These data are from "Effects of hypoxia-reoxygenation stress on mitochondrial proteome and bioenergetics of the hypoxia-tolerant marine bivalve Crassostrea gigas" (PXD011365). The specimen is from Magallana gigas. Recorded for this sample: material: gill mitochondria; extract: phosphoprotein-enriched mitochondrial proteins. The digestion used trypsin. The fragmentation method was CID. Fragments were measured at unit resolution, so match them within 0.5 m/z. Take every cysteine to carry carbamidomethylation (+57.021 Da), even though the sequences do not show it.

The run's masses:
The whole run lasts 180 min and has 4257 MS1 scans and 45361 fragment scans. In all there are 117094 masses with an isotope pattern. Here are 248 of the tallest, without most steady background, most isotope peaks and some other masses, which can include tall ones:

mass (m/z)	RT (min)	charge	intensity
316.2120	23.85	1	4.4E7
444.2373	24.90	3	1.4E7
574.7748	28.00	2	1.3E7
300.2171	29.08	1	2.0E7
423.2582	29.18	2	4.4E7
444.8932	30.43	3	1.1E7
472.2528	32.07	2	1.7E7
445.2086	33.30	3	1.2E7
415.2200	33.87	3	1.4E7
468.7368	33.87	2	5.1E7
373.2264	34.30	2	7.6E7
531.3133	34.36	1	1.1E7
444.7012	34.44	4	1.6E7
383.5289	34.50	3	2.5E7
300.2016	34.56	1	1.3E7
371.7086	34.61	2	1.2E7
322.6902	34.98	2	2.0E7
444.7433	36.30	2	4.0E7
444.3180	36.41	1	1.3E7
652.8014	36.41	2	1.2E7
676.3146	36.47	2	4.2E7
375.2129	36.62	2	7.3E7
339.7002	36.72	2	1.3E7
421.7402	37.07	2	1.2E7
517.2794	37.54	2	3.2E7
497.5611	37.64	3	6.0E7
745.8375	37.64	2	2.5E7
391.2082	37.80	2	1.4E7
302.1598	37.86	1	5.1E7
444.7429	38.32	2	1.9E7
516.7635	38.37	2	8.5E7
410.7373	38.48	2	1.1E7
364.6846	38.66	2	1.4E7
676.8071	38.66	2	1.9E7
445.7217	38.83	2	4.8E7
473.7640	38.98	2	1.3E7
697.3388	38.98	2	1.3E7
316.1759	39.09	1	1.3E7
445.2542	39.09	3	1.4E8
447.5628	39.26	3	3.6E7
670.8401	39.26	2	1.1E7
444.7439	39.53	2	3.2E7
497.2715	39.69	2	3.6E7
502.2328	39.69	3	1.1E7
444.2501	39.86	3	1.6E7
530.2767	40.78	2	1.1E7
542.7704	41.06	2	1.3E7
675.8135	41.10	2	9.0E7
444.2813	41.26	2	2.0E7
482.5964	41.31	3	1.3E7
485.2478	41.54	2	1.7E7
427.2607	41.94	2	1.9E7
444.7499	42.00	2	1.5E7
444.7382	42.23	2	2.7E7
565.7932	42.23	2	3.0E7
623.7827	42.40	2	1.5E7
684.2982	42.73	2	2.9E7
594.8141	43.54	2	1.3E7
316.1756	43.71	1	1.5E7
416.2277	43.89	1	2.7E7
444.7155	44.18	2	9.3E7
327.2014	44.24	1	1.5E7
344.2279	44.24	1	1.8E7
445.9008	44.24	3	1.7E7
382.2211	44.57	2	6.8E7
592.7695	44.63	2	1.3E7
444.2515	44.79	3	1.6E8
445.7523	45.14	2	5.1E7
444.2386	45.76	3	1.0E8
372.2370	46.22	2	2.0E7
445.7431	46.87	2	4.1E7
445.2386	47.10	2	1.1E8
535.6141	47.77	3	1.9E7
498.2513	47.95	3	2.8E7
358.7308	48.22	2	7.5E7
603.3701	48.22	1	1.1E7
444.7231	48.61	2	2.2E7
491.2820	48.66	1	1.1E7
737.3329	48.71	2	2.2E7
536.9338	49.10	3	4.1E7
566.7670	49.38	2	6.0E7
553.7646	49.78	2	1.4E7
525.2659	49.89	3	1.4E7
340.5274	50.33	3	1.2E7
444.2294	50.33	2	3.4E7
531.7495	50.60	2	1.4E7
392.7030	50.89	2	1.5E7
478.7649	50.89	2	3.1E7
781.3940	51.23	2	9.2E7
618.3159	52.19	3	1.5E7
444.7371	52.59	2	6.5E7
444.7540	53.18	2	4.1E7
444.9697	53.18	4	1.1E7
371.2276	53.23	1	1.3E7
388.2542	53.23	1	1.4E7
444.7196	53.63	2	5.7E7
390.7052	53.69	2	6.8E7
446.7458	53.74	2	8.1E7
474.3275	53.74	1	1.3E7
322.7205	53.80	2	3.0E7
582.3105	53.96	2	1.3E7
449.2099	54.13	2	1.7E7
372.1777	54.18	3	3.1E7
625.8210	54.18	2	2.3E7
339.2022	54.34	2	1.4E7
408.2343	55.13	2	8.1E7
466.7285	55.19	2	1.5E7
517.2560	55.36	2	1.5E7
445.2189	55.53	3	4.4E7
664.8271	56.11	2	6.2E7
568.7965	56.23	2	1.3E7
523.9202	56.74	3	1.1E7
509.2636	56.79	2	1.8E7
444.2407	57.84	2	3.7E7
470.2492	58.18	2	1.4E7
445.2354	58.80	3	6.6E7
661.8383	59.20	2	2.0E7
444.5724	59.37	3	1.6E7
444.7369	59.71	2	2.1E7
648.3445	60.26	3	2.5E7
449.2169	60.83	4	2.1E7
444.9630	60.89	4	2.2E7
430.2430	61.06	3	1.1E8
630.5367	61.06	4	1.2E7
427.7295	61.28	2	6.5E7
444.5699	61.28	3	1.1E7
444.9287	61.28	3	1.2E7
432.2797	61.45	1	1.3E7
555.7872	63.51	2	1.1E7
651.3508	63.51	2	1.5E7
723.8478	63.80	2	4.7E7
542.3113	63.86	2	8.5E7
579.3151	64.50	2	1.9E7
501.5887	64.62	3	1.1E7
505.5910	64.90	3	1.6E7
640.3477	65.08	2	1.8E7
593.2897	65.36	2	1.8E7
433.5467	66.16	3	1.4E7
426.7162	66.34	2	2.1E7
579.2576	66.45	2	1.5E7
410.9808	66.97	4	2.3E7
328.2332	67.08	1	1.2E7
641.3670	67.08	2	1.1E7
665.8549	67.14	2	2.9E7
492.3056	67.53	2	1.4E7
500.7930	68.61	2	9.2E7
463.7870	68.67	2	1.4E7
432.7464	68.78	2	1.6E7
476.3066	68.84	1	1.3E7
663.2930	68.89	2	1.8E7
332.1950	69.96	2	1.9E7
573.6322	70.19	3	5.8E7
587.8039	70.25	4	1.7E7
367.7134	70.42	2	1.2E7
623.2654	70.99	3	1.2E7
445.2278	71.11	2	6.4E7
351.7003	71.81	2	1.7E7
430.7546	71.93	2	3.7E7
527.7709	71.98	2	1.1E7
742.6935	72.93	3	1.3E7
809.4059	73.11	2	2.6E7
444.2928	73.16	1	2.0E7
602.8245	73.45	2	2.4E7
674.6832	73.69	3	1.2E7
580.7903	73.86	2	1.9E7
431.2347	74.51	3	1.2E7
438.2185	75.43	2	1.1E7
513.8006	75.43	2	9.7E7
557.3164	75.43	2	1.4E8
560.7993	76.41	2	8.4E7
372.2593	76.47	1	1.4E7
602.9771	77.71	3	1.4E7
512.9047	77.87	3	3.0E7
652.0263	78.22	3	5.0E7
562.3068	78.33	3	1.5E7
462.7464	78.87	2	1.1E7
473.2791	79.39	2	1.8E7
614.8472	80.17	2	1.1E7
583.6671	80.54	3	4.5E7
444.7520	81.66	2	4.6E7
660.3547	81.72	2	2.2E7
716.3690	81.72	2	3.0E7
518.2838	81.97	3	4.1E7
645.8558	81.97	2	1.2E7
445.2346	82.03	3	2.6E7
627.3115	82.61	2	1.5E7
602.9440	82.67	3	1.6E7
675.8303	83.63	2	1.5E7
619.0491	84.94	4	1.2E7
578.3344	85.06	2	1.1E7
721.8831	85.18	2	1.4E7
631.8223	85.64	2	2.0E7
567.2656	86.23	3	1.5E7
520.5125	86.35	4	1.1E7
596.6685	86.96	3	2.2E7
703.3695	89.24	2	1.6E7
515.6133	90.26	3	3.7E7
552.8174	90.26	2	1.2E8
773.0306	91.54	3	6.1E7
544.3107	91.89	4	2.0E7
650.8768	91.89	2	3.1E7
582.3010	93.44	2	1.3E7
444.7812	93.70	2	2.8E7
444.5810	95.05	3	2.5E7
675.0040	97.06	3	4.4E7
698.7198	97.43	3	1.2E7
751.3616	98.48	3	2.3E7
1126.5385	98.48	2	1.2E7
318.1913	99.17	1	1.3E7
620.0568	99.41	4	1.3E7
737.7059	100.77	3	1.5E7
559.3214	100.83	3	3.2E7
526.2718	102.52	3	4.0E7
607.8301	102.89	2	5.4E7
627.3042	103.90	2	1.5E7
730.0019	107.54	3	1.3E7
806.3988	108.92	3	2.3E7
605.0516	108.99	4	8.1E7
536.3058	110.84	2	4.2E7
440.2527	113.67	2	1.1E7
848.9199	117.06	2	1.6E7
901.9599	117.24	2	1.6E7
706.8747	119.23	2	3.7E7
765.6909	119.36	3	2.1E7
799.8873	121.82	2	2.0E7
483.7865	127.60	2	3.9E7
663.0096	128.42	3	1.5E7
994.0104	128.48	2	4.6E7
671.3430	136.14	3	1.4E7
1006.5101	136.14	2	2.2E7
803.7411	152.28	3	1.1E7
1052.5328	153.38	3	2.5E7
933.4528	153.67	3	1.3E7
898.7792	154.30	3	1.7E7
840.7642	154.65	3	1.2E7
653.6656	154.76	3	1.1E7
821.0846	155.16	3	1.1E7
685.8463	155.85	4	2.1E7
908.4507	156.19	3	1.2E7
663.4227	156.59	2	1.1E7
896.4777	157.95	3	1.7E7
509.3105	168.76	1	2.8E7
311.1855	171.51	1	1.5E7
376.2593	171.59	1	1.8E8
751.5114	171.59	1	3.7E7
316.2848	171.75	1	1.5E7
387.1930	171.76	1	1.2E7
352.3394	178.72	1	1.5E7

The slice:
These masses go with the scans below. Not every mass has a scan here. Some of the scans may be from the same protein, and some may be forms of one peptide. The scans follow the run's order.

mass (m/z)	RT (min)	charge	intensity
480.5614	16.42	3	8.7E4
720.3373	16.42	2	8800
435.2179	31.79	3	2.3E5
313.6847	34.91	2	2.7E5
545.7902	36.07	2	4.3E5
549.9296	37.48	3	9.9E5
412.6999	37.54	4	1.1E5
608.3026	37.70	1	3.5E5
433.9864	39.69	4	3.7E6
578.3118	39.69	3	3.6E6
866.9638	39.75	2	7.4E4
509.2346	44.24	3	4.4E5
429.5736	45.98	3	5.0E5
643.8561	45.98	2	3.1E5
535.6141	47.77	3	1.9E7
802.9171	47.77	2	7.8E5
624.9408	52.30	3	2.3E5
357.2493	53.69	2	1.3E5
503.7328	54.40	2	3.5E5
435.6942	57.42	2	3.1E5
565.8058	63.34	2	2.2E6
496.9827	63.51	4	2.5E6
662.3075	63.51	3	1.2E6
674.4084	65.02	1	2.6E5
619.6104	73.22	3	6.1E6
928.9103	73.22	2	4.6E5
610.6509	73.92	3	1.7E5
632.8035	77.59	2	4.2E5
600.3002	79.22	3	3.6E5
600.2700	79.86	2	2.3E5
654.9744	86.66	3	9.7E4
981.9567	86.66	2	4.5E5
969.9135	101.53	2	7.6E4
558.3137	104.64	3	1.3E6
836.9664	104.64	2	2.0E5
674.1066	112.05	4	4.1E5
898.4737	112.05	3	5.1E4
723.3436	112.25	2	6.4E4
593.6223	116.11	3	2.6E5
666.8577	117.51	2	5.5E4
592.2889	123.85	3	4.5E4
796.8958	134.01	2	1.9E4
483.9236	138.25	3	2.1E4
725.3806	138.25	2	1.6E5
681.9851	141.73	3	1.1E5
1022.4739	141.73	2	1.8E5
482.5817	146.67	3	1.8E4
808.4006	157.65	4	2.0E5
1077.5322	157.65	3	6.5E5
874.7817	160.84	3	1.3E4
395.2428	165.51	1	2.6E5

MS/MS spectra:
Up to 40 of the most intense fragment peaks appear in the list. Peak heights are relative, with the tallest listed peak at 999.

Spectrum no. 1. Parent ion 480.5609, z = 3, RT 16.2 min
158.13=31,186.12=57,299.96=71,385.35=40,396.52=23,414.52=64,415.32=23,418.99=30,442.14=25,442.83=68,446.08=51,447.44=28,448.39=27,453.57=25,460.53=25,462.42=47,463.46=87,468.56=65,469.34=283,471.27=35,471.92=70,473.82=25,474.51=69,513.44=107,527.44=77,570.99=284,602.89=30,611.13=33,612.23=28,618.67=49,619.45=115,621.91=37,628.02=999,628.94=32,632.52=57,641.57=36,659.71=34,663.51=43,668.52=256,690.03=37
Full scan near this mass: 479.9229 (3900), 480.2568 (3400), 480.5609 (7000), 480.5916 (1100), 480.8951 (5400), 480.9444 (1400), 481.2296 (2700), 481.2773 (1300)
Ranking: {"NANDSM[Oxidation]APTHPIR": 0.99}
Source protein: 14-3-3 protein zeta (CGI_10014966, K1P9N7, Magallana gigas)
Labelled peaks:
y3 385.35
y9(2+) 513.44
y10(2+) 570.99
y11(2+) 628.02
y12(2+) 663.51
b2 186.12

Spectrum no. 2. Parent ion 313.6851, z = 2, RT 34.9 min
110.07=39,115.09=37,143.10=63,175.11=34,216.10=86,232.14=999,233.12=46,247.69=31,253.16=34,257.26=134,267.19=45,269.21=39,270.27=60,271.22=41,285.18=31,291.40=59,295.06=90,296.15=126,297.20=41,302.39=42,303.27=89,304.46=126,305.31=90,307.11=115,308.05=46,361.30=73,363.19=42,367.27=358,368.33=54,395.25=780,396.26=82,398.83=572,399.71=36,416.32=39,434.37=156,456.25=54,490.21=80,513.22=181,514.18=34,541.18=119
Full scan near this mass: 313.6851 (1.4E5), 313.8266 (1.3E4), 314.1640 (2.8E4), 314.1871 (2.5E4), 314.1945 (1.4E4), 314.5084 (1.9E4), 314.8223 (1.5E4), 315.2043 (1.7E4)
Ranking: no confident match

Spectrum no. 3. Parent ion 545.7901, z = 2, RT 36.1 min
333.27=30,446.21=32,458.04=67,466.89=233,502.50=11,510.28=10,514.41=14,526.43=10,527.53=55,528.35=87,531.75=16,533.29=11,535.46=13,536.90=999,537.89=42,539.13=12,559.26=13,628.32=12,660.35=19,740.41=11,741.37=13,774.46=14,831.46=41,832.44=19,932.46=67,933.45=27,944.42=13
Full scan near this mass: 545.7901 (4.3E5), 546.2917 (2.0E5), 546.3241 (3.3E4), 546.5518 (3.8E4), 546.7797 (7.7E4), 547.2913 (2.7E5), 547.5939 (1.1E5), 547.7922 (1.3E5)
Ranking: {"SATGNTILGEK": 0.99}
Source protein: AIG1-type G domain-containing protein (A0A8W8LYT0, Magallana gigas)
Labelled peaks:
y3 333.27
y4 446.21
y8 831.46
y9 932.46
y9(2+) 466.89
b10 944.42
precursor-H2O(2+) 536.90
y8 13C 832.44
y9 13C 933.45

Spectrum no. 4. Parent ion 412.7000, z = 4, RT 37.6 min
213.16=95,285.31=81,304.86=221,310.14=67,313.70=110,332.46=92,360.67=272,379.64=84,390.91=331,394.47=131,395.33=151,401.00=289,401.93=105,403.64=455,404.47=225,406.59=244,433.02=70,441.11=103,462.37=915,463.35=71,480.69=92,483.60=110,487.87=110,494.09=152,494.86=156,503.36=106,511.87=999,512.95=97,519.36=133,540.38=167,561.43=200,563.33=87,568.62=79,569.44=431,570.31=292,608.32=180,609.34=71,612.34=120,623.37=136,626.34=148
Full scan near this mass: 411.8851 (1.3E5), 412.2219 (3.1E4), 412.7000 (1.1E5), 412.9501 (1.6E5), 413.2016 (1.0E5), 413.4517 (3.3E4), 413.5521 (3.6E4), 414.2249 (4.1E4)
Ranking: {"HELVHSGYVGGSDYK": 0.99}
Source protein: Short-chain collagen C4 (A0A8W8IGW0, Magallana gigas)
Labelled peaks:
y2 310.14
y5 569.44
y6 626.34
y11(3+) 390.91
b8(2+) 462.37
b9(2+) 511.87
b10(2+) 540.38
b12(2+) 612.34
y6-H2O 608.32

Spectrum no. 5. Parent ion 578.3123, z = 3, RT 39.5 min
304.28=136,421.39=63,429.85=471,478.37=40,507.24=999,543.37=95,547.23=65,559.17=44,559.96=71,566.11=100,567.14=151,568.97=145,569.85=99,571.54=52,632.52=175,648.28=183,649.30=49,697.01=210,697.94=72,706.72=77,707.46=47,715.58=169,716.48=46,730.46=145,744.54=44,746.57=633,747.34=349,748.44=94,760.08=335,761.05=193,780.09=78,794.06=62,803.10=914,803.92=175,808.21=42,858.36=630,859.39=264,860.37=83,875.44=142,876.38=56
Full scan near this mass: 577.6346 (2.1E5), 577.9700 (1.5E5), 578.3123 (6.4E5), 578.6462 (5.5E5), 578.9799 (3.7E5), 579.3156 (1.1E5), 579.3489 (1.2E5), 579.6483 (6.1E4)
Ranking: {"KLVENYKPLTNEER": 0.99}
Source protein: 14-3-3 protein zeta (CGI_10014966, K1P9N7, Magallana gigas)
Labelled peaks:
y4 547.23
y5 648.28
y7 858.36
y7(2+) 429.85
y10(2+) 632.52
y11(2+) 697.01
y12(2+) 746.57
y13(2+) 803.10
b7 875.44
b9(2+) 543.37
b12(2+) 715.58
b13(2+) 780.09
y5 13C 649.30
y7 13C 859.39
b7 13C 876.38

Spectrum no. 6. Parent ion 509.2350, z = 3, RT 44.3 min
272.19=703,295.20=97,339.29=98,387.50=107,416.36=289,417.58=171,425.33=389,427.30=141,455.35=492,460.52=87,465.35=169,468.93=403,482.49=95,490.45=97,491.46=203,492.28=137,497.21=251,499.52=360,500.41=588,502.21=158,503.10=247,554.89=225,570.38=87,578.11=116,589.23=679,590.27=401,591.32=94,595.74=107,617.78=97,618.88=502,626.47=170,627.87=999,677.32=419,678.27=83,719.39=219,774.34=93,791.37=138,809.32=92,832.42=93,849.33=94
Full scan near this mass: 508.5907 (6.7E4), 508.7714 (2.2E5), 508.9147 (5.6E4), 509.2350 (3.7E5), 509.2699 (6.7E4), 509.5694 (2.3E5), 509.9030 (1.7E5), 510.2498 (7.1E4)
Ranking: {"KVGNYDPYSDDPR": 0.99}
Source protein: Lethal(2) giant larvae protein-like protein 1 (A0A8W8IU92, Magallana gigas)
Labelled peaks:
y2 272.19
y4 502.21
y5 589.23
y5(2+) 295.20
y7 849.33
y7(2+) 425.33
b6 677.32
b6(2+) 339.29
b7 774.34
b10(2+) 570.38
b11(2+) 627.87
b11-H2O(2+) 618.88
b6 13C 678.27

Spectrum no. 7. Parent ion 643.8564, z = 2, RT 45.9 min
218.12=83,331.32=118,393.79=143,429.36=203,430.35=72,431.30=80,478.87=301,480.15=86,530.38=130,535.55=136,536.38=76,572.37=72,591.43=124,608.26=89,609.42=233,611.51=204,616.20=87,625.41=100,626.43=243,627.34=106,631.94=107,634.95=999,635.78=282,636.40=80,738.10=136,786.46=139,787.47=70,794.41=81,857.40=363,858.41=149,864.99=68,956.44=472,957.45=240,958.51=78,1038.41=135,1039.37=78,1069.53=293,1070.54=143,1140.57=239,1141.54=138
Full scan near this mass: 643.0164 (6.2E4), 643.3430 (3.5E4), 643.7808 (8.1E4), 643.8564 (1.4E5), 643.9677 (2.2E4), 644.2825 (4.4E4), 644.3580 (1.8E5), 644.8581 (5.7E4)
Ranking: {"RSENEVAAVLAK": 0.99}
Source protein: Lethal(2) giant larvae protein-like protein 1 (A0A8W8IU92, Magallana gigas)
Labelled peaks:
y2 218.12
y3 331.32
y6 572.37
b5 616.20
b7 786.46
b7(2+) 393.79
b8 857.40
b8(2+) 429.36
b9 956.44
b9(2+) 478.87
b10 1069.53
b11 1140.57
precursor-H2O(2+) 634.95
b7 13C 787.47
b8 13C 858.41
b9 13C 957.45
b10 13C 1070.54
b11 13C 1141.54

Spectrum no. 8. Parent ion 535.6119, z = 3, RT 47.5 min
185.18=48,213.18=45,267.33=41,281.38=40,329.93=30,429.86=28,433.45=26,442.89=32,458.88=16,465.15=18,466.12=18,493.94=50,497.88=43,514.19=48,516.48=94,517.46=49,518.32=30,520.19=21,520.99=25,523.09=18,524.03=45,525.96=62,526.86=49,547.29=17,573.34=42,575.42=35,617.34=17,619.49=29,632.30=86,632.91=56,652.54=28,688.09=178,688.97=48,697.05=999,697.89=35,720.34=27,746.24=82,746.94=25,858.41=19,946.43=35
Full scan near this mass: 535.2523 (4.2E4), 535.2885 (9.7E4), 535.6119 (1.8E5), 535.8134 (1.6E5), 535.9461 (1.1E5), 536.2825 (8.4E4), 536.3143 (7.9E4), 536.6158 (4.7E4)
Relative to scan 5, the neutral mass is about 128.10 Da lighter. Recurring here: scan 5's y4, y7, y7(2+), y10(2+), y11(2+) and y12(2+).
Ranking: {"LVENYKPLTNEER": 0.99}
Source protein: 14-3-3 protein zeta (CGI_10014966, K1P9N7, Magallana gigas)
Labelled peaks:
y4 547.29
y7 858.41
y7(2+) 429.86
y8(2+) 493.94
y9(2+) 575.42
y10(2+) 632.30
y11(2+) 697.05
y12(2+) 746.24
b2 213.18
b5 619.49
y11-H2O(2+) 688.09
a2 185.18

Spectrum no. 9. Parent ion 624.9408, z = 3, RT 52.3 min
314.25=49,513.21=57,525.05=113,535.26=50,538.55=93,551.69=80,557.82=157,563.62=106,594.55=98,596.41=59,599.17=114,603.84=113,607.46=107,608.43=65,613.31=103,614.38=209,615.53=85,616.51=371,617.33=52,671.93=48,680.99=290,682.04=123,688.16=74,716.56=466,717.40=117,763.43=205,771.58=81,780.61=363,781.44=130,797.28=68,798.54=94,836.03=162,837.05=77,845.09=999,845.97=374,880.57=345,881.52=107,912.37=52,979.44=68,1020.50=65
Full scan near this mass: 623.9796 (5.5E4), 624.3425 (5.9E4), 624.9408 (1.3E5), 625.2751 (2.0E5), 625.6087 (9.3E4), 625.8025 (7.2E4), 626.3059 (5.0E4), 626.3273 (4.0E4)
Ranking: {"LAEQAERYDDM[Oxidation]ADAMK": 0.80, "LAEQAERYDDMADAM[Oxidation]K": 0.20}
Source protein: 14-3-3 protein zeta (CGI_10014966, K1P9N7, Magallana gigas)
Labelled peaks for the leading candidate:
y5 535.26
y7 797.28
y8 912.37
y10(2+) 616.51
y11(2+) 680.99
y12(2+) 716.56
y13(2+) 780.61
y14(2+) 845.09
y14(3+) 563.62
y15(2+) 880.57
b3 314.25
b5 513.21
b10(2+) 596.41
y10-H2O(2+) 607.46
y11-H2O(2+) 671.93
y14-H2O(2+) 836.03
a6 614.38
y9(2+) or b9(2+) 538.55
b14(2+) or b7 798.54

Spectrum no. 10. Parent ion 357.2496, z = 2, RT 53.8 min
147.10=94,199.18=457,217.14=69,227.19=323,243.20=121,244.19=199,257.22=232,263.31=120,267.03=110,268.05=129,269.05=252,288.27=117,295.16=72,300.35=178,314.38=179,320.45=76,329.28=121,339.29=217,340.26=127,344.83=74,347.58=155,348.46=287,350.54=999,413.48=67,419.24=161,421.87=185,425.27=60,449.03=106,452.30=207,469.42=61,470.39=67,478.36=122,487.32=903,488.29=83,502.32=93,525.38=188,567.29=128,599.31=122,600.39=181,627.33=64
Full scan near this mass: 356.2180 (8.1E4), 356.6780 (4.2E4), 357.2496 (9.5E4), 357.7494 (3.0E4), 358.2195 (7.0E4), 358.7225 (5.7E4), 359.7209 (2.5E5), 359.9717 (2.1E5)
Ranking: {"LILGIGK": 0.35, "none of these": 0.65}
Source protein: Phosphorylase b kinase regulatory subunit (A0A8W8JN43, Magallana gigas), if the peptide is right
Labelled peaks:
y1 147.10
y5 487.32
y5(2+) 244.19
y6 600.39
b2 227.19
b3 340.26
b6 567.29
y5-NH3 470.39
a2 199.18
precursor-H2O(2+) 348.46
y5 13C 488.29

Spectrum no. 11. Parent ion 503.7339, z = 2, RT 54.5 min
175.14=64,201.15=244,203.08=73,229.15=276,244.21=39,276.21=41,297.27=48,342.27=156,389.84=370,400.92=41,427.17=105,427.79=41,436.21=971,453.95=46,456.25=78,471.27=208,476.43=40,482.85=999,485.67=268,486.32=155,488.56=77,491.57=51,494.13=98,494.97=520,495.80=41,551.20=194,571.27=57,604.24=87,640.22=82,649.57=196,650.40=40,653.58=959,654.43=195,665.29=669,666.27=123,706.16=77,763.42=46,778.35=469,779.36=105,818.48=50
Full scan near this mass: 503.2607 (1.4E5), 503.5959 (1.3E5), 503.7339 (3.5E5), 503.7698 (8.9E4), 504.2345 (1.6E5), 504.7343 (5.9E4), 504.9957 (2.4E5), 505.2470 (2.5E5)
Ranking: {"DLLNDCTR": 0.99}
Source protein: Uncharacterized protein (A0A8W8J976, Magallana gigas)
Labelled peaks:
y1 175.14
y2 276.21
y3 436.21
y4 551.20
y5 665.29
y6 778.35
y6(2+) 389.84
b2 229.15
b3 342.27
b4 456.25
b5 571.27
a2 201.15
precursor-H2O(2+) 494.97
y5 13C 666.27
y6 13C 779.36

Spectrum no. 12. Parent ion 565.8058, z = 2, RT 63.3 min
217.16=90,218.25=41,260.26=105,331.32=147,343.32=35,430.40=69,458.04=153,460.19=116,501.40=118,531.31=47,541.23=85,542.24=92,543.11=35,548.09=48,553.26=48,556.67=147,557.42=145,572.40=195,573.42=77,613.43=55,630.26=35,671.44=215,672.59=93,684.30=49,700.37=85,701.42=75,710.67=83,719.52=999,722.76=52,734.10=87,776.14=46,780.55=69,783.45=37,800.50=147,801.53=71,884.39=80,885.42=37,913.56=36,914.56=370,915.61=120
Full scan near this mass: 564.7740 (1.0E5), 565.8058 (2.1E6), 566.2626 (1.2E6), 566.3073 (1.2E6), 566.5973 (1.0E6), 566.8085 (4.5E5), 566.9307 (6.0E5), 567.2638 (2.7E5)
Relative to scan 7, the neutral mass is about 156.10 Da lighter. The peaks in common include scan 7's y2, y3 and y6. Shifted by that mass: that scan's b5 to 460.19 (b4 here), b7 to 630.26 (b6 here), b10 to 913.56 (b9 here).
Ranking: {"SENEVAAVLAK": 0.99}
Source protein: Lethal(2) giant larvae protein-like protein 1 (A0A8W8IU92, Magallana gigas)
Labelled peaks:
y2 218.25
y3 331.32
y4 430.40
y5 501.40
y6 572.40
y7 671.44
y8 800.50
y9 914.56
y9(2+) 458.04
b2 217.16
b4 460.19
b6 630.26
b9 913.56
b5-H2O 541.23
b5-NH3 542.24
b6-NH3 613.43
b7-NH3 684.30
a5 531.31
precursor-H2O(2+) 556.67
b5-NH3 13C 543.11
y6 13C 573.42
y7 13C 672.59
y8 13C 801.53
y9 13C 915.61

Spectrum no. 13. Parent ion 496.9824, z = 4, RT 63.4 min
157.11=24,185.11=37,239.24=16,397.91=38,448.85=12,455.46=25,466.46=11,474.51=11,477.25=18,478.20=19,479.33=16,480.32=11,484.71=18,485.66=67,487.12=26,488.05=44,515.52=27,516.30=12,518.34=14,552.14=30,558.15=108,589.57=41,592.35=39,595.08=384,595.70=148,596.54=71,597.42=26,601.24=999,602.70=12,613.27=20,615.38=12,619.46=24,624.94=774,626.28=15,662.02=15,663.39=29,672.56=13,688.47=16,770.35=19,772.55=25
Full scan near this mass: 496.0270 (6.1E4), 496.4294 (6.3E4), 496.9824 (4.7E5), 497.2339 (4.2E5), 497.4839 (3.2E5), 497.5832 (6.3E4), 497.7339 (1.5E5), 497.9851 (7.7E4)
Ranking: {"LAEQAERYDDMADAMKK": 0.99}
Source protein: 14-3-3 protein zeta (CGI_10014966, K1P9N7, Magallana gigas)
Labelled peaks:
y5 592.35
y6 663.39
y7(2+) 397.91
y8(2+) 455.46
y13(2+) 772.55
y13(3+) 515.52
y14(3+) 558.15
y15(3+) 601.24
y16(3+) 624.94
b2 185.11
a2 157.11

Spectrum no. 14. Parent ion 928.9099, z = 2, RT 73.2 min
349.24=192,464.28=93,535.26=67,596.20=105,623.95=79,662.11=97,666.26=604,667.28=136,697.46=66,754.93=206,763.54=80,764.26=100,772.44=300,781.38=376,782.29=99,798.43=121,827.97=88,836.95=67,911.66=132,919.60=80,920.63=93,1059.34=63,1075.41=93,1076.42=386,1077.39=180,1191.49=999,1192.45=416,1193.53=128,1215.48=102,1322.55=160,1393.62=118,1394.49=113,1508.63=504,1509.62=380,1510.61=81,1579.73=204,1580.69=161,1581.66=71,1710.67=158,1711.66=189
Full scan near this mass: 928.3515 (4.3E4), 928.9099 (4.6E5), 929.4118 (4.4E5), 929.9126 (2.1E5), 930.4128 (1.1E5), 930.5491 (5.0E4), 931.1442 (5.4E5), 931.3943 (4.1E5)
Ranking: {"LAEQAERYDDMADAMK": 0.99}
Source protein: 14-3-3 protein zeta (CGI_10014966, K1P9N7, Magallana gigas)
Labelled peaks:
y3 349.24
y4 464.28
y5 535.26
y6 666.26
y9 1059.34
y10 1215.48
y13(2+) 772.44
y14(2+) 836.95
b7 798.43
b9 1076.42
b10 1191.49
b10(2+) 596.20
b11 1322.55
b12 1393.62
b12(2+) 697.46
b13 1508.63
b13(2+) 754.93
b14 1579.73
b15 1710.67
y7-NH3 764.26
y13-H2O(2+) 763.54
y14-H2O(2+) 827.97
y7 or b7-NH3 781.38
y6 13C 667.28
b9 13C 1077.39
b10 13C 1192.45
b12 13C 1394.49
b13 13C 1509.62
b14 13C 1580.69
b15 13C 1711.66

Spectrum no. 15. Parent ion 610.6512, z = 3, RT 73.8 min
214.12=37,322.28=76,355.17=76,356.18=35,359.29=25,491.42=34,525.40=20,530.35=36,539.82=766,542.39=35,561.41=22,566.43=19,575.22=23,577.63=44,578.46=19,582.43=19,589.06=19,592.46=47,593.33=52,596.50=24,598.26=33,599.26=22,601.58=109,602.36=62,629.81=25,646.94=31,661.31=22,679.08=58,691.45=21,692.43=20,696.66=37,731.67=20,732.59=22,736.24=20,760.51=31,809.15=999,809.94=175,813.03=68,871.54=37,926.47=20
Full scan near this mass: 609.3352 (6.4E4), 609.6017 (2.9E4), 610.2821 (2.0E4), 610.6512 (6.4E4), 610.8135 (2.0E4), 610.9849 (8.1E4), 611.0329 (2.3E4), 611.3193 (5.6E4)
Ranking: {"VNPGAVEALAVHPTDPDK": 0.99}
Source protein: Lethal(2) giant larvae protein-like protein 1 (A0A8W8IU92, Magallana gigas)
Labelled peaks:
y3 359.29
y5 575.22
y12(2+) 646.94
y13(2+) 696.66
y15(2+) 760.51
y16(3+) 539.82
b2 214.12
b14(2+) 679.08
y16(2+) or y7 809.15

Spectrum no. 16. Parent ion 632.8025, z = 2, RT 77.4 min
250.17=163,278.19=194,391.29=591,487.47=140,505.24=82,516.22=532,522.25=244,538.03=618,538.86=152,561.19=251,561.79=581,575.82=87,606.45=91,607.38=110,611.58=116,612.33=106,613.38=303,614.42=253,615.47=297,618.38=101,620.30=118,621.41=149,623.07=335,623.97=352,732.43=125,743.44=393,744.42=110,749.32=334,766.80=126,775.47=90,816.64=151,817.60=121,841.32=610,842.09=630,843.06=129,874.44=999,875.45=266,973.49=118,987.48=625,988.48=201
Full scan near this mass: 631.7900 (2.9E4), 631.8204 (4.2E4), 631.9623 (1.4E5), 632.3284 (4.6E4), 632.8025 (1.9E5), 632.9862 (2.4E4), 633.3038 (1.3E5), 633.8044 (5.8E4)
Ranking: {"NYIMLNPEDR": 0.99}
Source protein: Uncharacterized protein (A0A8W8J976, Magallana gigas)
Labelled peaks:
y4 516.22
y6 743.44
y7 874.44
y8 987.48
y9(2+) 575.82
b2 278.19
b3 391.29
b4 522.25
b6 749.32
y5-H2O 612.33
b4-NH3 505.24
b5-NH3 618.38
b6-NH3 732.43
a2 250.17
a5 607.38
precursor-H2O(2+) 623.97
y6 13C 744.42
y7 13C 875.45
y8 13C 988.48

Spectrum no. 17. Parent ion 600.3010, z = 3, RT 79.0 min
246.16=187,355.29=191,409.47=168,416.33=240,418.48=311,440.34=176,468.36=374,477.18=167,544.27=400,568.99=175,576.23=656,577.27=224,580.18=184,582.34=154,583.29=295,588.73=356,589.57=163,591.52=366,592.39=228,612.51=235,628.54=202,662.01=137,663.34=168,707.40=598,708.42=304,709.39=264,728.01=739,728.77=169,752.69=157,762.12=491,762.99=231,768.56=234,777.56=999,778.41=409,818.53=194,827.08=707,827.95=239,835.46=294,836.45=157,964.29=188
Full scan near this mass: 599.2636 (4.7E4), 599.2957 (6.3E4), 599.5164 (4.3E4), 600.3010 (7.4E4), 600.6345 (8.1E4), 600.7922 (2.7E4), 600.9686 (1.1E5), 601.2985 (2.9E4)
Ranking: {"YLAEVSDGEQYQAVVK": 0.99}
Source protein: 14-3-3 protein zeta (CGI_10014966, K1P9N7, Magallana gigas)
Labelled peaks:
y2 246.16
y4 416.33
y5 544.27
y6 707.40
y10(2+) 568.99
y11(2+) 612.51
y12(2+) 662.01
y14(2+) 762.12
b4 477.18
b5 576.23
b6 663.34
b11(2+) 628.54
b13(2+) 728.01
b14(2+) 777.56
b15(2+) 827.08
b14-H2O(2+) 768.56
b8(2+) or y7(2+) 418.48
y7 or b8 835.46
b9 or y8 964.29
b5 13C 577.27
y6 13C 708.42

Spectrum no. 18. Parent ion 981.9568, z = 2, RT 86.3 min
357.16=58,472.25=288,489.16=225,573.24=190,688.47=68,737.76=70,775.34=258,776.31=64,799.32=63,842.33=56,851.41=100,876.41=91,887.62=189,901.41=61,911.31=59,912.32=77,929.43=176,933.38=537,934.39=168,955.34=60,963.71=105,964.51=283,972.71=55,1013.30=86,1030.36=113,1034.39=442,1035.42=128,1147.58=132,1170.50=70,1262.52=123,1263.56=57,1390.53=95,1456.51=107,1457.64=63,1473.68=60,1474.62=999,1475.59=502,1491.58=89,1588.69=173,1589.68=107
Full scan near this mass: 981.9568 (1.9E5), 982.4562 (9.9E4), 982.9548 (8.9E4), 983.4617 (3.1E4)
Ranking: {"CTLNPDDLTGTSDTPISR": 0.99}
Source protein: Lethal(2) giant larvae protein-like protein 1 (A0A8W8IU92, Magallana gigas)
Labelled peaks:
y4 472.25
y5 573.24
y6 688.47
y7 775.34
y8 876.41
y9 933.38
y10 1034.39
y11 1147.58
y12 1262.52
y14 1474.62
y14(2+) 737.76
y15 1588.69
y16(2+) 851.41
b4 489.16
b8 929.43
b9 1030.36
b13 1390.53
b14 1491.58
y16-H2O(2+) 842.33
b7-NH3 799.32
b8-H2O 911.31
b8-NH3 912.32
b9-NH3 1013.30
b11-H2O 1170.50
b14-H2O 1473.68
a8 901.41
y7 13C 776.31
y9 13C 934.39
y10 13C 1035.42
y12 13C 1263.56
y14 13C 1475.59
y15 13C 1589.68

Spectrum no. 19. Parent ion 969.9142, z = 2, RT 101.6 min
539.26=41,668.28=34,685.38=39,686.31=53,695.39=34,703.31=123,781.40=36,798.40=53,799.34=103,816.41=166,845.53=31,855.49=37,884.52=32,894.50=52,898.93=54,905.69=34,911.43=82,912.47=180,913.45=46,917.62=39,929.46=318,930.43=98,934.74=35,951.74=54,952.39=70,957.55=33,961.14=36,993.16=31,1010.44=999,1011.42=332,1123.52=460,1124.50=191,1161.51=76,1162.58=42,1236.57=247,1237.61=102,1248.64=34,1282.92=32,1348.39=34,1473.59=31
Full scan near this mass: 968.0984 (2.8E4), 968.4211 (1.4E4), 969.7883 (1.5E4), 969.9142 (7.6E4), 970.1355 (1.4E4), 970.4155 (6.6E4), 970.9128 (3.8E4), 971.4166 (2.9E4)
Ranking: {"NDDDSGVILPSMCEVCK": 0.99}
Source protein: Canopy-like protein 3 (CGI_10025608, K1QUP8, Magallana gigas)
Labelled peaks:
y5 695.39
y8 1010.44
y9 1123.52
y10 1236.57
y11(2+) 668.28
y15(2+) 855.49
b7 703.31
b8 816.41
b9 929.46
b7-H2O 685.38
b7-NH3 686.31
b8-H2O 798.40
b8-NH3 799.34
b9-H2O 911.43
b9-NH3 912.47
precursor-H2O(2+) 961.14
b9 13C 930.43
y8 13C 1011.42
y9 13C 1124.50
y10 13C 1237.61

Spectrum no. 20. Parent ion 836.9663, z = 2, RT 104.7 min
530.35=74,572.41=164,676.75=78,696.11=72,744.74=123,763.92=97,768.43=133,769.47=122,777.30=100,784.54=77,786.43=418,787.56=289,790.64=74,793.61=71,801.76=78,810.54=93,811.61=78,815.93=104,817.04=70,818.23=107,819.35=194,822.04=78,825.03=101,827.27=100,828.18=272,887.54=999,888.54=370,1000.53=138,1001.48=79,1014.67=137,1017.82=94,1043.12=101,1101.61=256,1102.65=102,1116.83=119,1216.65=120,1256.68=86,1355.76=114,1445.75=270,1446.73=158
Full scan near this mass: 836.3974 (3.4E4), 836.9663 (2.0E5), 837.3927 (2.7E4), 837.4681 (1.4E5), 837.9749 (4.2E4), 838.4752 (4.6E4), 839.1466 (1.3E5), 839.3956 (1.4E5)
Ranking: {"VKNDDTIPFLLVGNK": 0.99}
Source protein: small monomeric GTPase (A0A8W8M3W9, Magallana gigas)
Labelled peaks:
y5 530.35
y7 790.64
y8 887.54
y9 1000.53
y10 1101.61
y11 1216.65
y13 1445.75
b7 786.43
b11 1256.68
b12 1355.76
b14(2+) 763.92
b7-H2O 768.43
b5 or b10(2+) 572.41
precursor-H2O(2+) 828.18
y8 13C 888.54
y9 13C 1001.48
y10 13C 1102.65
y13 13C 1446.73

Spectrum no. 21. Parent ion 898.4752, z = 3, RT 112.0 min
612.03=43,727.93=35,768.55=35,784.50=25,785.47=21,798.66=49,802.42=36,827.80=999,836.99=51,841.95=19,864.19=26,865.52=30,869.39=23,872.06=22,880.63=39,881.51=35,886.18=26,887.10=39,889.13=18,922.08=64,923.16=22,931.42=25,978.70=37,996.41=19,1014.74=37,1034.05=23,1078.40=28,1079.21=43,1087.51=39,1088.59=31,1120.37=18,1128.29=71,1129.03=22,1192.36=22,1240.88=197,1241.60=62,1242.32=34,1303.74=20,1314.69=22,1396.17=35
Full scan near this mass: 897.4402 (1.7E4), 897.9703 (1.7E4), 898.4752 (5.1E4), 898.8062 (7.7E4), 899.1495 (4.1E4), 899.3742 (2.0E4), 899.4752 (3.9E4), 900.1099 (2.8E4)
Relative to scan 15, this peptide measures about 863.47 Da heavier. Moved by the same mass, divided by the ion's charge: scan 15's y13(2+) to 1128.29 (y20(2+) here), y15(2+) to 1192.36 (y22(2+) here), y16(3+) to 827.80 (y23(3+) here).
Ranking: {"VNPGAVEALAVHPTDPDKFLIGYNR": 0.90}
Source protein: Lethal(2) giant larvae protein-like protein 1 (A0A8W8IU92, Magallana gigas)
Labelled peaks:
y13(2+) 768.55
y14(2+) 836.99
y16(2+) 922.08
y17(2+) 978.70
y20(2+) 1128.29
y22(2+) 1192.36
y23(2+) 1240.88
y23(3+) 827.80

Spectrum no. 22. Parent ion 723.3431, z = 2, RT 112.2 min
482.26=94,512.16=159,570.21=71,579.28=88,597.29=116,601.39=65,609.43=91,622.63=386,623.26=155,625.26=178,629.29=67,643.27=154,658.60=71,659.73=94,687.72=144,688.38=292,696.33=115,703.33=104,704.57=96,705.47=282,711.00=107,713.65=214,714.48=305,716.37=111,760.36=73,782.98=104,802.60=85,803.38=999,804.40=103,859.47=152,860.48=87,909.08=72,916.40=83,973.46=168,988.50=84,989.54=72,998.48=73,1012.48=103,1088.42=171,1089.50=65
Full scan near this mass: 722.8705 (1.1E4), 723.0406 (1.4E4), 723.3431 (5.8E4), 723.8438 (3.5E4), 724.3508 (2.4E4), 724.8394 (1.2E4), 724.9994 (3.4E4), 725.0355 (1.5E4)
Ranking: {"EDIN[Deamidated]GISSFTFSK": 0.99}
Source protein: Lethal(2) giant larvae protein-like protein 1 (A0A8W8IU92, Magallana gigas)
Labelled peaks:
y4 482.26
y5 629.29
y6 716.37
y7 803.38
y8 916.40
y9 973.46
y10 1088.42
y11(2+) 601.39
b6 643.27
b5-H2O 512.16
b6-H2O 625.26
precursor-H2O(2+) 714.48
y7 13C 804.40
y10 13C 1089.50

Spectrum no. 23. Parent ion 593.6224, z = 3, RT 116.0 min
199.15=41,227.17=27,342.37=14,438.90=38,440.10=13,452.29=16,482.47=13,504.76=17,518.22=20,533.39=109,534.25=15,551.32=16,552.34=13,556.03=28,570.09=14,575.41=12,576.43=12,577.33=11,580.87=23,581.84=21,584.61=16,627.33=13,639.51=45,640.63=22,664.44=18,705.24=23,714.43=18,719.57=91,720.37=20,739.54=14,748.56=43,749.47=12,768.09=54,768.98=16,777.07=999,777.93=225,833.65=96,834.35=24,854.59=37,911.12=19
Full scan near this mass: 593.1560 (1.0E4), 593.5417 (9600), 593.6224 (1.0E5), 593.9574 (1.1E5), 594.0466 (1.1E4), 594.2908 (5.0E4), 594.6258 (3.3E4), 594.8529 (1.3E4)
Ranking: {"LLDCVLGEDHGTFFR": 0.99}
Source protein: Uncharacterized protein (A0A8W8J976, Magallana gigas)
Labelled peaks:
y9(2+) 533.39
y11(2+) 639.51
y12(2+) 719.57
y13(2+) 777.07
y14(2+) 833.65
y14(3+) 556.03
b2 227.17
y10-H2O(2+) 580.87
a2 199.15

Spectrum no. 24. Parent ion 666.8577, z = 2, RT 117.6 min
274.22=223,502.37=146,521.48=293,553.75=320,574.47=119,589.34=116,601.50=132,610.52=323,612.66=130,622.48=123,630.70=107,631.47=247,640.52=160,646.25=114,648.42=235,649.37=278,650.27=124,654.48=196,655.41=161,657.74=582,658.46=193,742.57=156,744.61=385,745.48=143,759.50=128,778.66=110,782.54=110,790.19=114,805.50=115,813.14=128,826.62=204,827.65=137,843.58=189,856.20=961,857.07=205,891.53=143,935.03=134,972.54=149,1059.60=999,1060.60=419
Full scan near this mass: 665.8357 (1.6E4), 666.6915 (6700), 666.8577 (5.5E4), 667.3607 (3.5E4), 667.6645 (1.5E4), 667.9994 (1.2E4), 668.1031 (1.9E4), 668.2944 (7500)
Ranking: {"ICSEVLELLEK": 0.99}
Source protein: a variant or close relative of 14-3-3 protein zeta (CGI_10014966, K1P9N7, Magallana gigas)
Labelled peaks:
y4 502.37
y5 631.47
y6 744.61
y7 843.58
y8 972.54
y9 1059.60
y10(2+) 610.52
b2 274.22
b5 589.34
precursor-H2O(2+) 657.74
y6 13C 745.48
y9 13C 1060.60

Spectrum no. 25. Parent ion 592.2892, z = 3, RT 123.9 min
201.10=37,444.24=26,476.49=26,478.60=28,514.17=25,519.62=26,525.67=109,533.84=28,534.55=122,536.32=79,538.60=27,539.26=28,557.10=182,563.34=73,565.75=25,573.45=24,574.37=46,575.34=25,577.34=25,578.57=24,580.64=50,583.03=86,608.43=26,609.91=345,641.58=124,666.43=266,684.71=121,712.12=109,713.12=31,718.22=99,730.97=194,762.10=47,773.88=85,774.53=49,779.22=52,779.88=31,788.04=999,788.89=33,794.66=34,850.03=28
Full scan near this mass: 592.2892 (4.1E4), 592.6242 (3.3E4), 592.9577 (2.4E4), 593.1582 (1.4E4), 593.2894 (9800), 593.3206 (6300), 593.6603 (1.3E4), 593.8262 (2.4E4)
Ranking: {"SLNELFDNWSHSGLR": 0.90}
Source protein: COR domain-containing protein (A0A8W8NYD4, Magallana gigas)
Labelled peaks:
y9(2+) 536.32
y10(2+) 609.91
y11(2+) 666.43
y12(2+) 730.97
y13(2+) 788.04
y13(3+) 525.67
b2 201.10
b4 444.24
b5 557.10
b5-H2O 539.26

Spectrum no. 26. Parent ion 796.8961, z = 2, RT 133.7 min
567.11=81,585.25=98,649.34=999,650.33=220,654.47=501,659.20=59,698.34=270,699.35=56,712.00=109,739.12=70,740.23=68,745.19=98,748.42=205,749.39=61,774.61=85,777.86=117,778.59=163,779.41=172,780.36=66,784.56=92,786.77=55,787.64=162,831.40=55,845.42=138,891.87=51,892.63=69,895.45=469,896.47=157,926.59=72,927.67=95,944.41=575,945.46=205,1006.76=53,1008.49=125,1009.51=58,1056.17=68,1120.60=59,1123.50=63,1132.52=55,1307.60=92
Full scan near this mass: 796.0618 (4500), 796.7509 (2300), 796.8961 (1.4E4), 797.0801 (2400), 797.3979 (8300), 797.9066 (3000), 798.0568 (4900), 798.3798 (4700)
Ranking: {"IGDPSDIFVPFEEK": 0.99}
Source protein: Phosphorylase b kinase regulatory subunit (A0A8W8JN43, Magallana gigas)
Labelled peaks:
y5 649.34
y6 748.42
y7 895.45
y8 1008.49
y9 1123.50
y11 1307.60
y11(2+) 654.47
y12(2+) 712.00
b6 585.25
b7 698.34
b8 845.42
b9 944.41
b6-H2O 567.11
b9-H2O 926.59
y5 13C 650.33
b7 13C 699.35
y6 13C 749.39
y7 13C 896.47
b9 13C 945.46
y8 13C 1009.51

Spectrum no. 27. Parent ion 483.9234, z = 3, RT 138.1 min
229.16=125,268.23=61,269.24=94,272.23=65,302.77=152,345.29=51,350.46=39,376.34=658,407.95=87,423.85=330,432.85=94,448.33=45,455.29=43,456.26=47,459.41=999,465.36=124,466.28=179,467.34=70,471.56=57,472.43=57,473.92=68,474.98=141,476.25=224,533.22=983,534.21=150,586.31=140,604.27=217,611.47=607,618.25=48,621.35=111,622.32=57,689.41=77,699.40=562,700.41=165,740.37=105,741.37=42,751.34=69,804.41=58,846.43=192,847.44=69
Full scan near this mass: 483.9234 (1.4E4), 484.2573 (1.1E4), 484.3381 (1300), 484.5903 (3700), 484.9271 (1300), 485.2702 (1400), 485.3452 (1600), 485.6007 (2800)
Ranking: {"LDPFIIFAGGM[Oxidation]PR": 0.99}
Source protein: Lethal(2) giant larvae protein-like protein 1 (A0A8W8IU92, Magallana gigas)
Labelled peaks:
y2 272.23
y4 476.25
y5 533.22
y6 604.27
y6(2+) 302.77
y7 751.34
y7(2+) 376.34
y8(2+) 432.85
y11(2+) 611.47
b2 229.16
b5 586.31
b6 699.40
b7 846.43
b7(2+) 423.85
b8(2+) 459.41
b4-H2O 455.29
y5 13C 534.21
b6 13C 700.41

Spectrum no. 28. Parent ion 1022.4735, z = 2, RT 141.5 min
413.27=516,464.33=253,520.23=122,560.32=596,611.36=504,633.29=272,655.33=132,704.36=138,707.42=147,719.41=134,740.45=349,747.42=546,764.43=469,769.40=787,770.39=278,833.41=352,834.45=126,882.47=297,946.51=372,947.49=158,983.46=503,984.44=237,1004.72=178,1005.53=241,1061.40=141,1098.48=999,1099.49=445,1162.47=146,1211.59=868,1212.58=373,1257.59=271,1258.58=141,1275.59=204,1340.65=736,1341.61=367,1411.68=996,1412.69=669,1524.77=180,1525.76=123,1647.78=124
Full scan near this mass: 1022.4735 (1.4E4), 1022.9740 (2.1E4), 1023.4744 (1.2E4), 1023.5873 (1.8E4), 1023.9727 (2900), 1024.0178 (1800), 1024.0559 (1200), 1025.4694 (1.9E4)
Ranking: {"AFDDAIAELDTLNEESYK": 0.99}
Source protein: 14-3-3 protein zeta (CGI_10014966, K1P9N7, Magallana gigas)
Labelled peaks:
y5 655.33
y6 769.40
y7 882.47
y8 983.46
y9 1098.48
y10 1211.59
y11 1340.65
y12 1411.68
y13 1524.77
b5 520.23
b6 633.29
b7 704.36
b8 833.41
b9 946.51
b10 1061.40
b11 1162.47
b12 1275.59
b15 1647.78
b12-H2O 1257.59
y6 13C 770.39
b8 13C 834.45
b9 13C 947.49
y8 13C 984.44
y9 13C 1099.49
y10 13C 1212.58
b12-H2O 13C 1258.58
y11 13C 1341.61
y12 13C 1412.69
y13 13C 1525.76

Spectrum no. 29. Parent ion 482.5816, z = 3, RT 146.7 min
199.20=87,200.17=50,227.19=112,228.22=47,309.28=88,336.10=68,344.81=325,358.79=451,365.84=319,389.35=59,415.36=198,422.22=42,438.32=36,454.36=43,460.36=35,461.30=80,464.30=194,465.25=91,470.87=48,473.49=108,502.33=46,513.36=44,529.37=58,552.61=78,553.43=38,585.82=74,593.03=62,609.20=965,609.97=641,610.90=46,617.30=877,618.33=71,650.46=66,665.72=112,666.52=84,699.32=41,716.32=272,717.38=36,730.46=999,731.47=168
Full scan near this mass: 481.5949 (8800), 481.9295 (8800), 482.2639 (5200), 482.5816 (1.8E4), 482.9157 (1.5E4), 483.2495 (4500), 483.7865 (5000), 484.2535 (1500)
Ranking: {"NICNDVLDLLEK": 0.99}
Source protein: 14-3-3 protein zeta (CGI_10014966, K1P9N7, Magallana gigas)
Labelled peaks:
y3 389.35
y6 730.46
y6(2+) 365.84
b6 716.32
b6(2+) 358.79
b9(2+) 529.37
b10(2+) 585.82
b11(2+) 650.46
y5(2+) or b5(2+) 309.28
y7(2+) or b7(2+) 415.36
y5 or b5 617.30
b6 13C 717.38
y6 13C 731.47

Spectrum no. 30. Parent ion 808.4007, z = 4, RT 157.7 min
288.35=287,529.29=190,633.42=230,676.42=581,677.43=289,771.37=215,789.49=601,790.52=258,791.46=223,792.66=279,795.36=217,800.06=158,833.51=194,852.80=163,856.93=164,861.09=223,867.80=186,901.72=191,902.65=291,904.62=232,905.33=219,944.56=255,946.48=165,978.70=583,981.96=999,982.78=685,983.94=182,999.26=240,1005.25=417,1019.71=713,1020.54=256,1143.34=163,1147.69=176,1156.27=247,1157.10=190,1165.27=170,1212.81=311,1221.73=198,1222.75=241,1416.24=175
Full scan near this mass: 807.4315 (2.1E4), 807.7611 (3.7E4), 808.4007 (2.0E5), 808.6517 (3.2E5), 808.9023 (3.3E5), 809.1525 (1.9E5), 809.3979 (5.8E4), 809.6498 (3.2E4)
Compared with scan 28, the neutral mass is about 1186.64 Da heavier. Recurring here: that scan's b6, b8 and b9.
Ranking: {"AFDDAIAELDTLNEESYKDSTLIM[Oxidation]QLLR": 0.90}
Source protein: 14-3-3 protein zeta (CGI_10014966, K1P9N7, Magallana gigas)
Labelled peaks:
y2 288.35
y4 529.29
y5 676.42
y6 789.49
y7 902.65
y13(2+) 792.66
y14(2+) 856.93
y16(2+) 978.70
y19(2+) 1143.34
y23(3+) 904.62
y26(3+) 1005.25
b6 633.42
b8 833.51
b9 946.48
b16(2+) 867.80
b21(2+) 1165.27
b22(2+) 1221.73
b21-H2O(2+) 1156.27
b22-H2O(2+) 1212.81
y5 13C 677.43
y6 13C 790.52

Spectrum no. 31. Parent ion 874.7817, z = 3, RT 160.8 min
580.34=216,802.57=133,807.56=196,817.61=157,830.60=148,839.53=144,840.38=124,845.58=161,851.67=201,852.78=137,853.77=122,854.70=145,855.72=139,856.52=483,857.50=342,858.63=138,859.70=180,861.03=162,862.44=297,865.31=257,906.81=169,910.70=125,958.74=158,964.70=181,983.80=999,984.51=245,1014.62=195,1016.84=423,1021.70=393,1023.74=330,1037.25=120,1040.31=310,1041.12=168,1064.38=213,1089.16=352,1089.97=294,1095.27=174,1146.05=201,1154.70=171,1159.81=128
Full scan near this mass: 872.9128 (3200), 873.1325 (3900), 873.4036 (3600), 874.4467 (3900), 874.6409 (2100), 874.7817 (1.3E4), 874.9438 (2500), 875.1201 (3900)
Ranking: {"SLLYVYDDM[Oxidation]PLFDLLNIFQTGK selected as M+1": 0.45, "none of these": 0.55}
Source protein: Uncharacterized protein (A0A8W8J976, Magallana gigas), if the peptide is right
Labelled peaks:
y5 580.34
y7 807.56
y17(2+) 1023.74
y19(2+) 1154.70
b14(2+) 851.67
b17(2+) 1021.70
b18(2+) 1095.27

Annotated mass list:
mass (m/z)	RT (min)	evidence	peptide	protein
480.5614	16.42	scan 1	NANDSM[Oxidation]APTHPIR	14-3-3 protein zeta (K1P9N7)
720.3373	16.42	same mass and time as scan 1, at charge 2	NANDSM[Oxidation]APTHPIR	14-3-3 protein zeta (K1P9N7)
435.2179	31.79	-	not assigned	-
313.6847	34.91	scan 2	not assigned	-
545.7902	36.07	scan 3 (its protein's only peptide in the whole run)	SATGNTILGEK	AIG1-type G domain-containing protein (A0A8W8LYT0) (rests on one peptide)
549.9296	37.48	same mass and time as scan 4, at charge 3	HELVHSGYVGGSDYK	Short-chain collagen C4 (A0A8W8IGW0)
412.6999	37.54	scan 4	HELVHSGYVGGSDYK	Short-chain collagen C4 (A0A8W8IGW0)
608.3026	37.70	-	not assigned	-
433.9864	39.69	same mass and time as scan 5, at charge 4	KLVENYKPLTNEER	14-3-3 protein zeta (K1P9N7)
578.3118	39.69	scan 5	KLVENYKPLTNEER	14-3-3 protein zeta (K1P9N7)
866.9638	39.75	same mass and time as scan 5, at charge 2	KLVENYKPLTNEER	14-3-3 protein zeta (K1P9N7)
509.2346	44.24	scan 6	KVGNYDPYSDDPR	Lethal(2) giant larvae protein-like protein 1 (A0A8W8IU92)
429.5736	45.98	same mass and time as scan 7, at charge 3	RSENEVAAVLAK	Lethal(2) giant larvae protein-like protein 1 (A0A8W8IU92)
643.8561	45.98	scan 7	RSENEVAAVLAK	Lethal(2) giant larvae protein-like protein 1 (A0A8W8IU92)
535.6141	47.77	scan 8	LVENYKPLTNEER	14-3-3 protein zeta (K1P9N7)
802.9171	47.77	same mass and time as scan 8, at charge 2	LVENYKPLTNEER	14-3-3 protein zeta (K1P9N7)
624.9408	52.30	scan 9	LAEQAERYDDM[Oxidation]ADAMK (site uncertain)	14-3-3 protein zeta (K1P9N7)
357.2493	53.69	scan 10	LILGIGK (only a guess)	Phosphorylase b kinase regulatory subunit (A0A8W8JN43), if the peptide is right
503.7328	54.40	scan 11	DLLNDCTR	Uncharacterized protein (A0A8W8J976)
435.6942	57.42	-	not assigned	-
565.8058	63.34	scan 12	SENEVAAVLAK	Lethal(2) giant larvae protein-like protein 1 (A0A8W8IU92)
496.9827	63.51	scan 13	LAEQAERYDDMADAMKK	14-3-3 protein zeta (K1P9N7)
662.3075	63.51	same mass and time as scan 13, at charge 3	LAEQAERYDDMADAMKK	14-3-3 protein zeta (K1P9N7)
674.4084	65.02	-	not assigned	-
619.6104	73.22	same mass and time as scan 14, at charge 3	LAEQAERYDDMADAMK	14-3-3 protein zeta (K1P9N7)
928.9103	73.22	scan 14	LAEQAERYDDMADAMK	14-3-3 protein zeta (K1P9N7)
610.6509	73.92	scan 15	VNPGAVEALAVHPTDPDK	Lethal(2) giant larvae protein-like protein 1 (A0A8W8IU92)
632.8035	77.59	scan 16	NYIMLNPEDR	Uncharacterized protein (A0A8W8J976)
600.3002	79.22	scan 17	YLAEVSDGEQYQAVVK	14-3-3 protein zeta (K1P9N7)
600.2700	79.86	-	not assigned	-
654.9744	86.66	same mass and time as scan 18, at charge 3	CTLNPDDLTGTSDTPISR	Lethal(2) giant larvae protein-like protein 1 (A0A8W8IU92)
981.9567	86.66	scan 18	CTLNPDDLTGTSDTPISR	Lethal(2) giant larvae protein-like protein 1 (A0A8W8IU92)
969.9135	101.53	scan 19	NDDDSGVILPSMCEVCK	Canopy-like protein 3 (K1QUP8)
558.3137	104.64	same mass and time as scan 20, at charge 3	VKNDDTIPFLLVGNK	small monomeric GTPase (A0A8W8M3W9)
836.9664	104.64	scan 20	VKNDDTIPFLLVGNK	small monomeric GTPase (A0A8W8M3W9)
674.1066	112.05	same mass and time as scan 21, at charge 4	VNPGAVEALAVHPTDPDKFLIGYNR	Lethal(2) giant larvae protein-like protein 1 (A0A8W8IU92)
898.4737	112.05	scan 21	VNPGAVEALAVHPTDPDKFLIGYNR	Lethal(2) giant larvae protein-like protein 1 (A0A8W8IU92)
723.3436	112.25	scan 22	EDIN[Deamidated]GISSFTFSK	Lethal(2) giant larvae protein-like protein 1 (A0A8W8IU92)
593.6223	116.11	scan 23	LLDCVLGEDHGTFFR	Uncharacterized protein (A0A8W8J976)
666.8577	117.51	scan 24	ICSEVLELLEK	a variant or close relative of 14-3-3 protein zeta (K1P9N7)
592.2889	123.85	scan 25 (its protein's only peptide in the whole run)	SLNELFDNWSHSGLR	COR domain-containing protein (A0A8W8NYD4) (rests on one peptide)
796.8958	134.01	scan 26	IGDPSDIFVPFEEK	Phosphorylase b kinase regulatory subunit (A0A8W8JN43)
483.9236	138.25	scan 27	LDPFIIFAGGM[Oxidation]PR	Lethal(2) giant larvae protein-like protein 1 (A0A8W8IU92)
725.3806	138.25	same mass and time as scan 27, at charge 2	LDPFIIFAGGM[Oxidation]PR	Lethal(2) giant larvae protein-like protein 1 (A0A8W8IU92)
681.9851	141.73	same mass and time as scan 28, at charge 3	AFDDAIAELDTLNEESYK	14-3-3 protein zeta (K1P9N7)
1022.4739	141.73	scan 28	AFDDAIAELDTLNEESYK	14-3-3 protein zeta (K1P9N7)
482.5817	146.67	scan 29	NICNDVLDLLEK	14-3-3 protein zeta (K1P9N7)
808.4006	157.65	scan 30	AFDDAIAELDTLNEESYKDSTLIM[Oxidation]QLLR	14-3-3 protein zeta (K1P9N7)
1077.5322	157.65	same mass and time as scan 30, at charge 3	AFDDAIAELDTLNEESYKDSTLIM[Oxidation]QLLR	14-3-3 protein zeta (K1P9N7)
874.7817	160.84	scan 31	SLLYVYDDM[Oxidation]PLFDLLNIFQTGK selected as M+1 (only a guess)	Uncharacterized protein (A0A8W8J976), if the peptide is right
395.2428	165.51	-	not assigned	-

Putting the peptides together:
- Scans 1, 5, 8, 9, 13, 14, 17, 24, 28, 29 and 30: 10 peptides of 14-3-3 protein zeta (CGI_10014966, K1P9N7, Magallana gigas) or of its close relatives.
- Scans 6, 7, 12, 15, 18, 21, 22 and 27: 8 peptides of Lethal(2) giant larvae protein-like protein 1 (A0A8W8IU92, Magallana gigas). These scans cover residues 183-207, 288-300, 490-502, 624-641, 761-772 and 898-910 of its 1120 residues.
- Scans 11, 16 and 23: 3 peptides of Uncharacterized protein (A0A8W8J976, Magallana gigas). These scans cover residues 174-188, 291-300 and 305-312 of its 489 residues. Scan 31 may belong here too.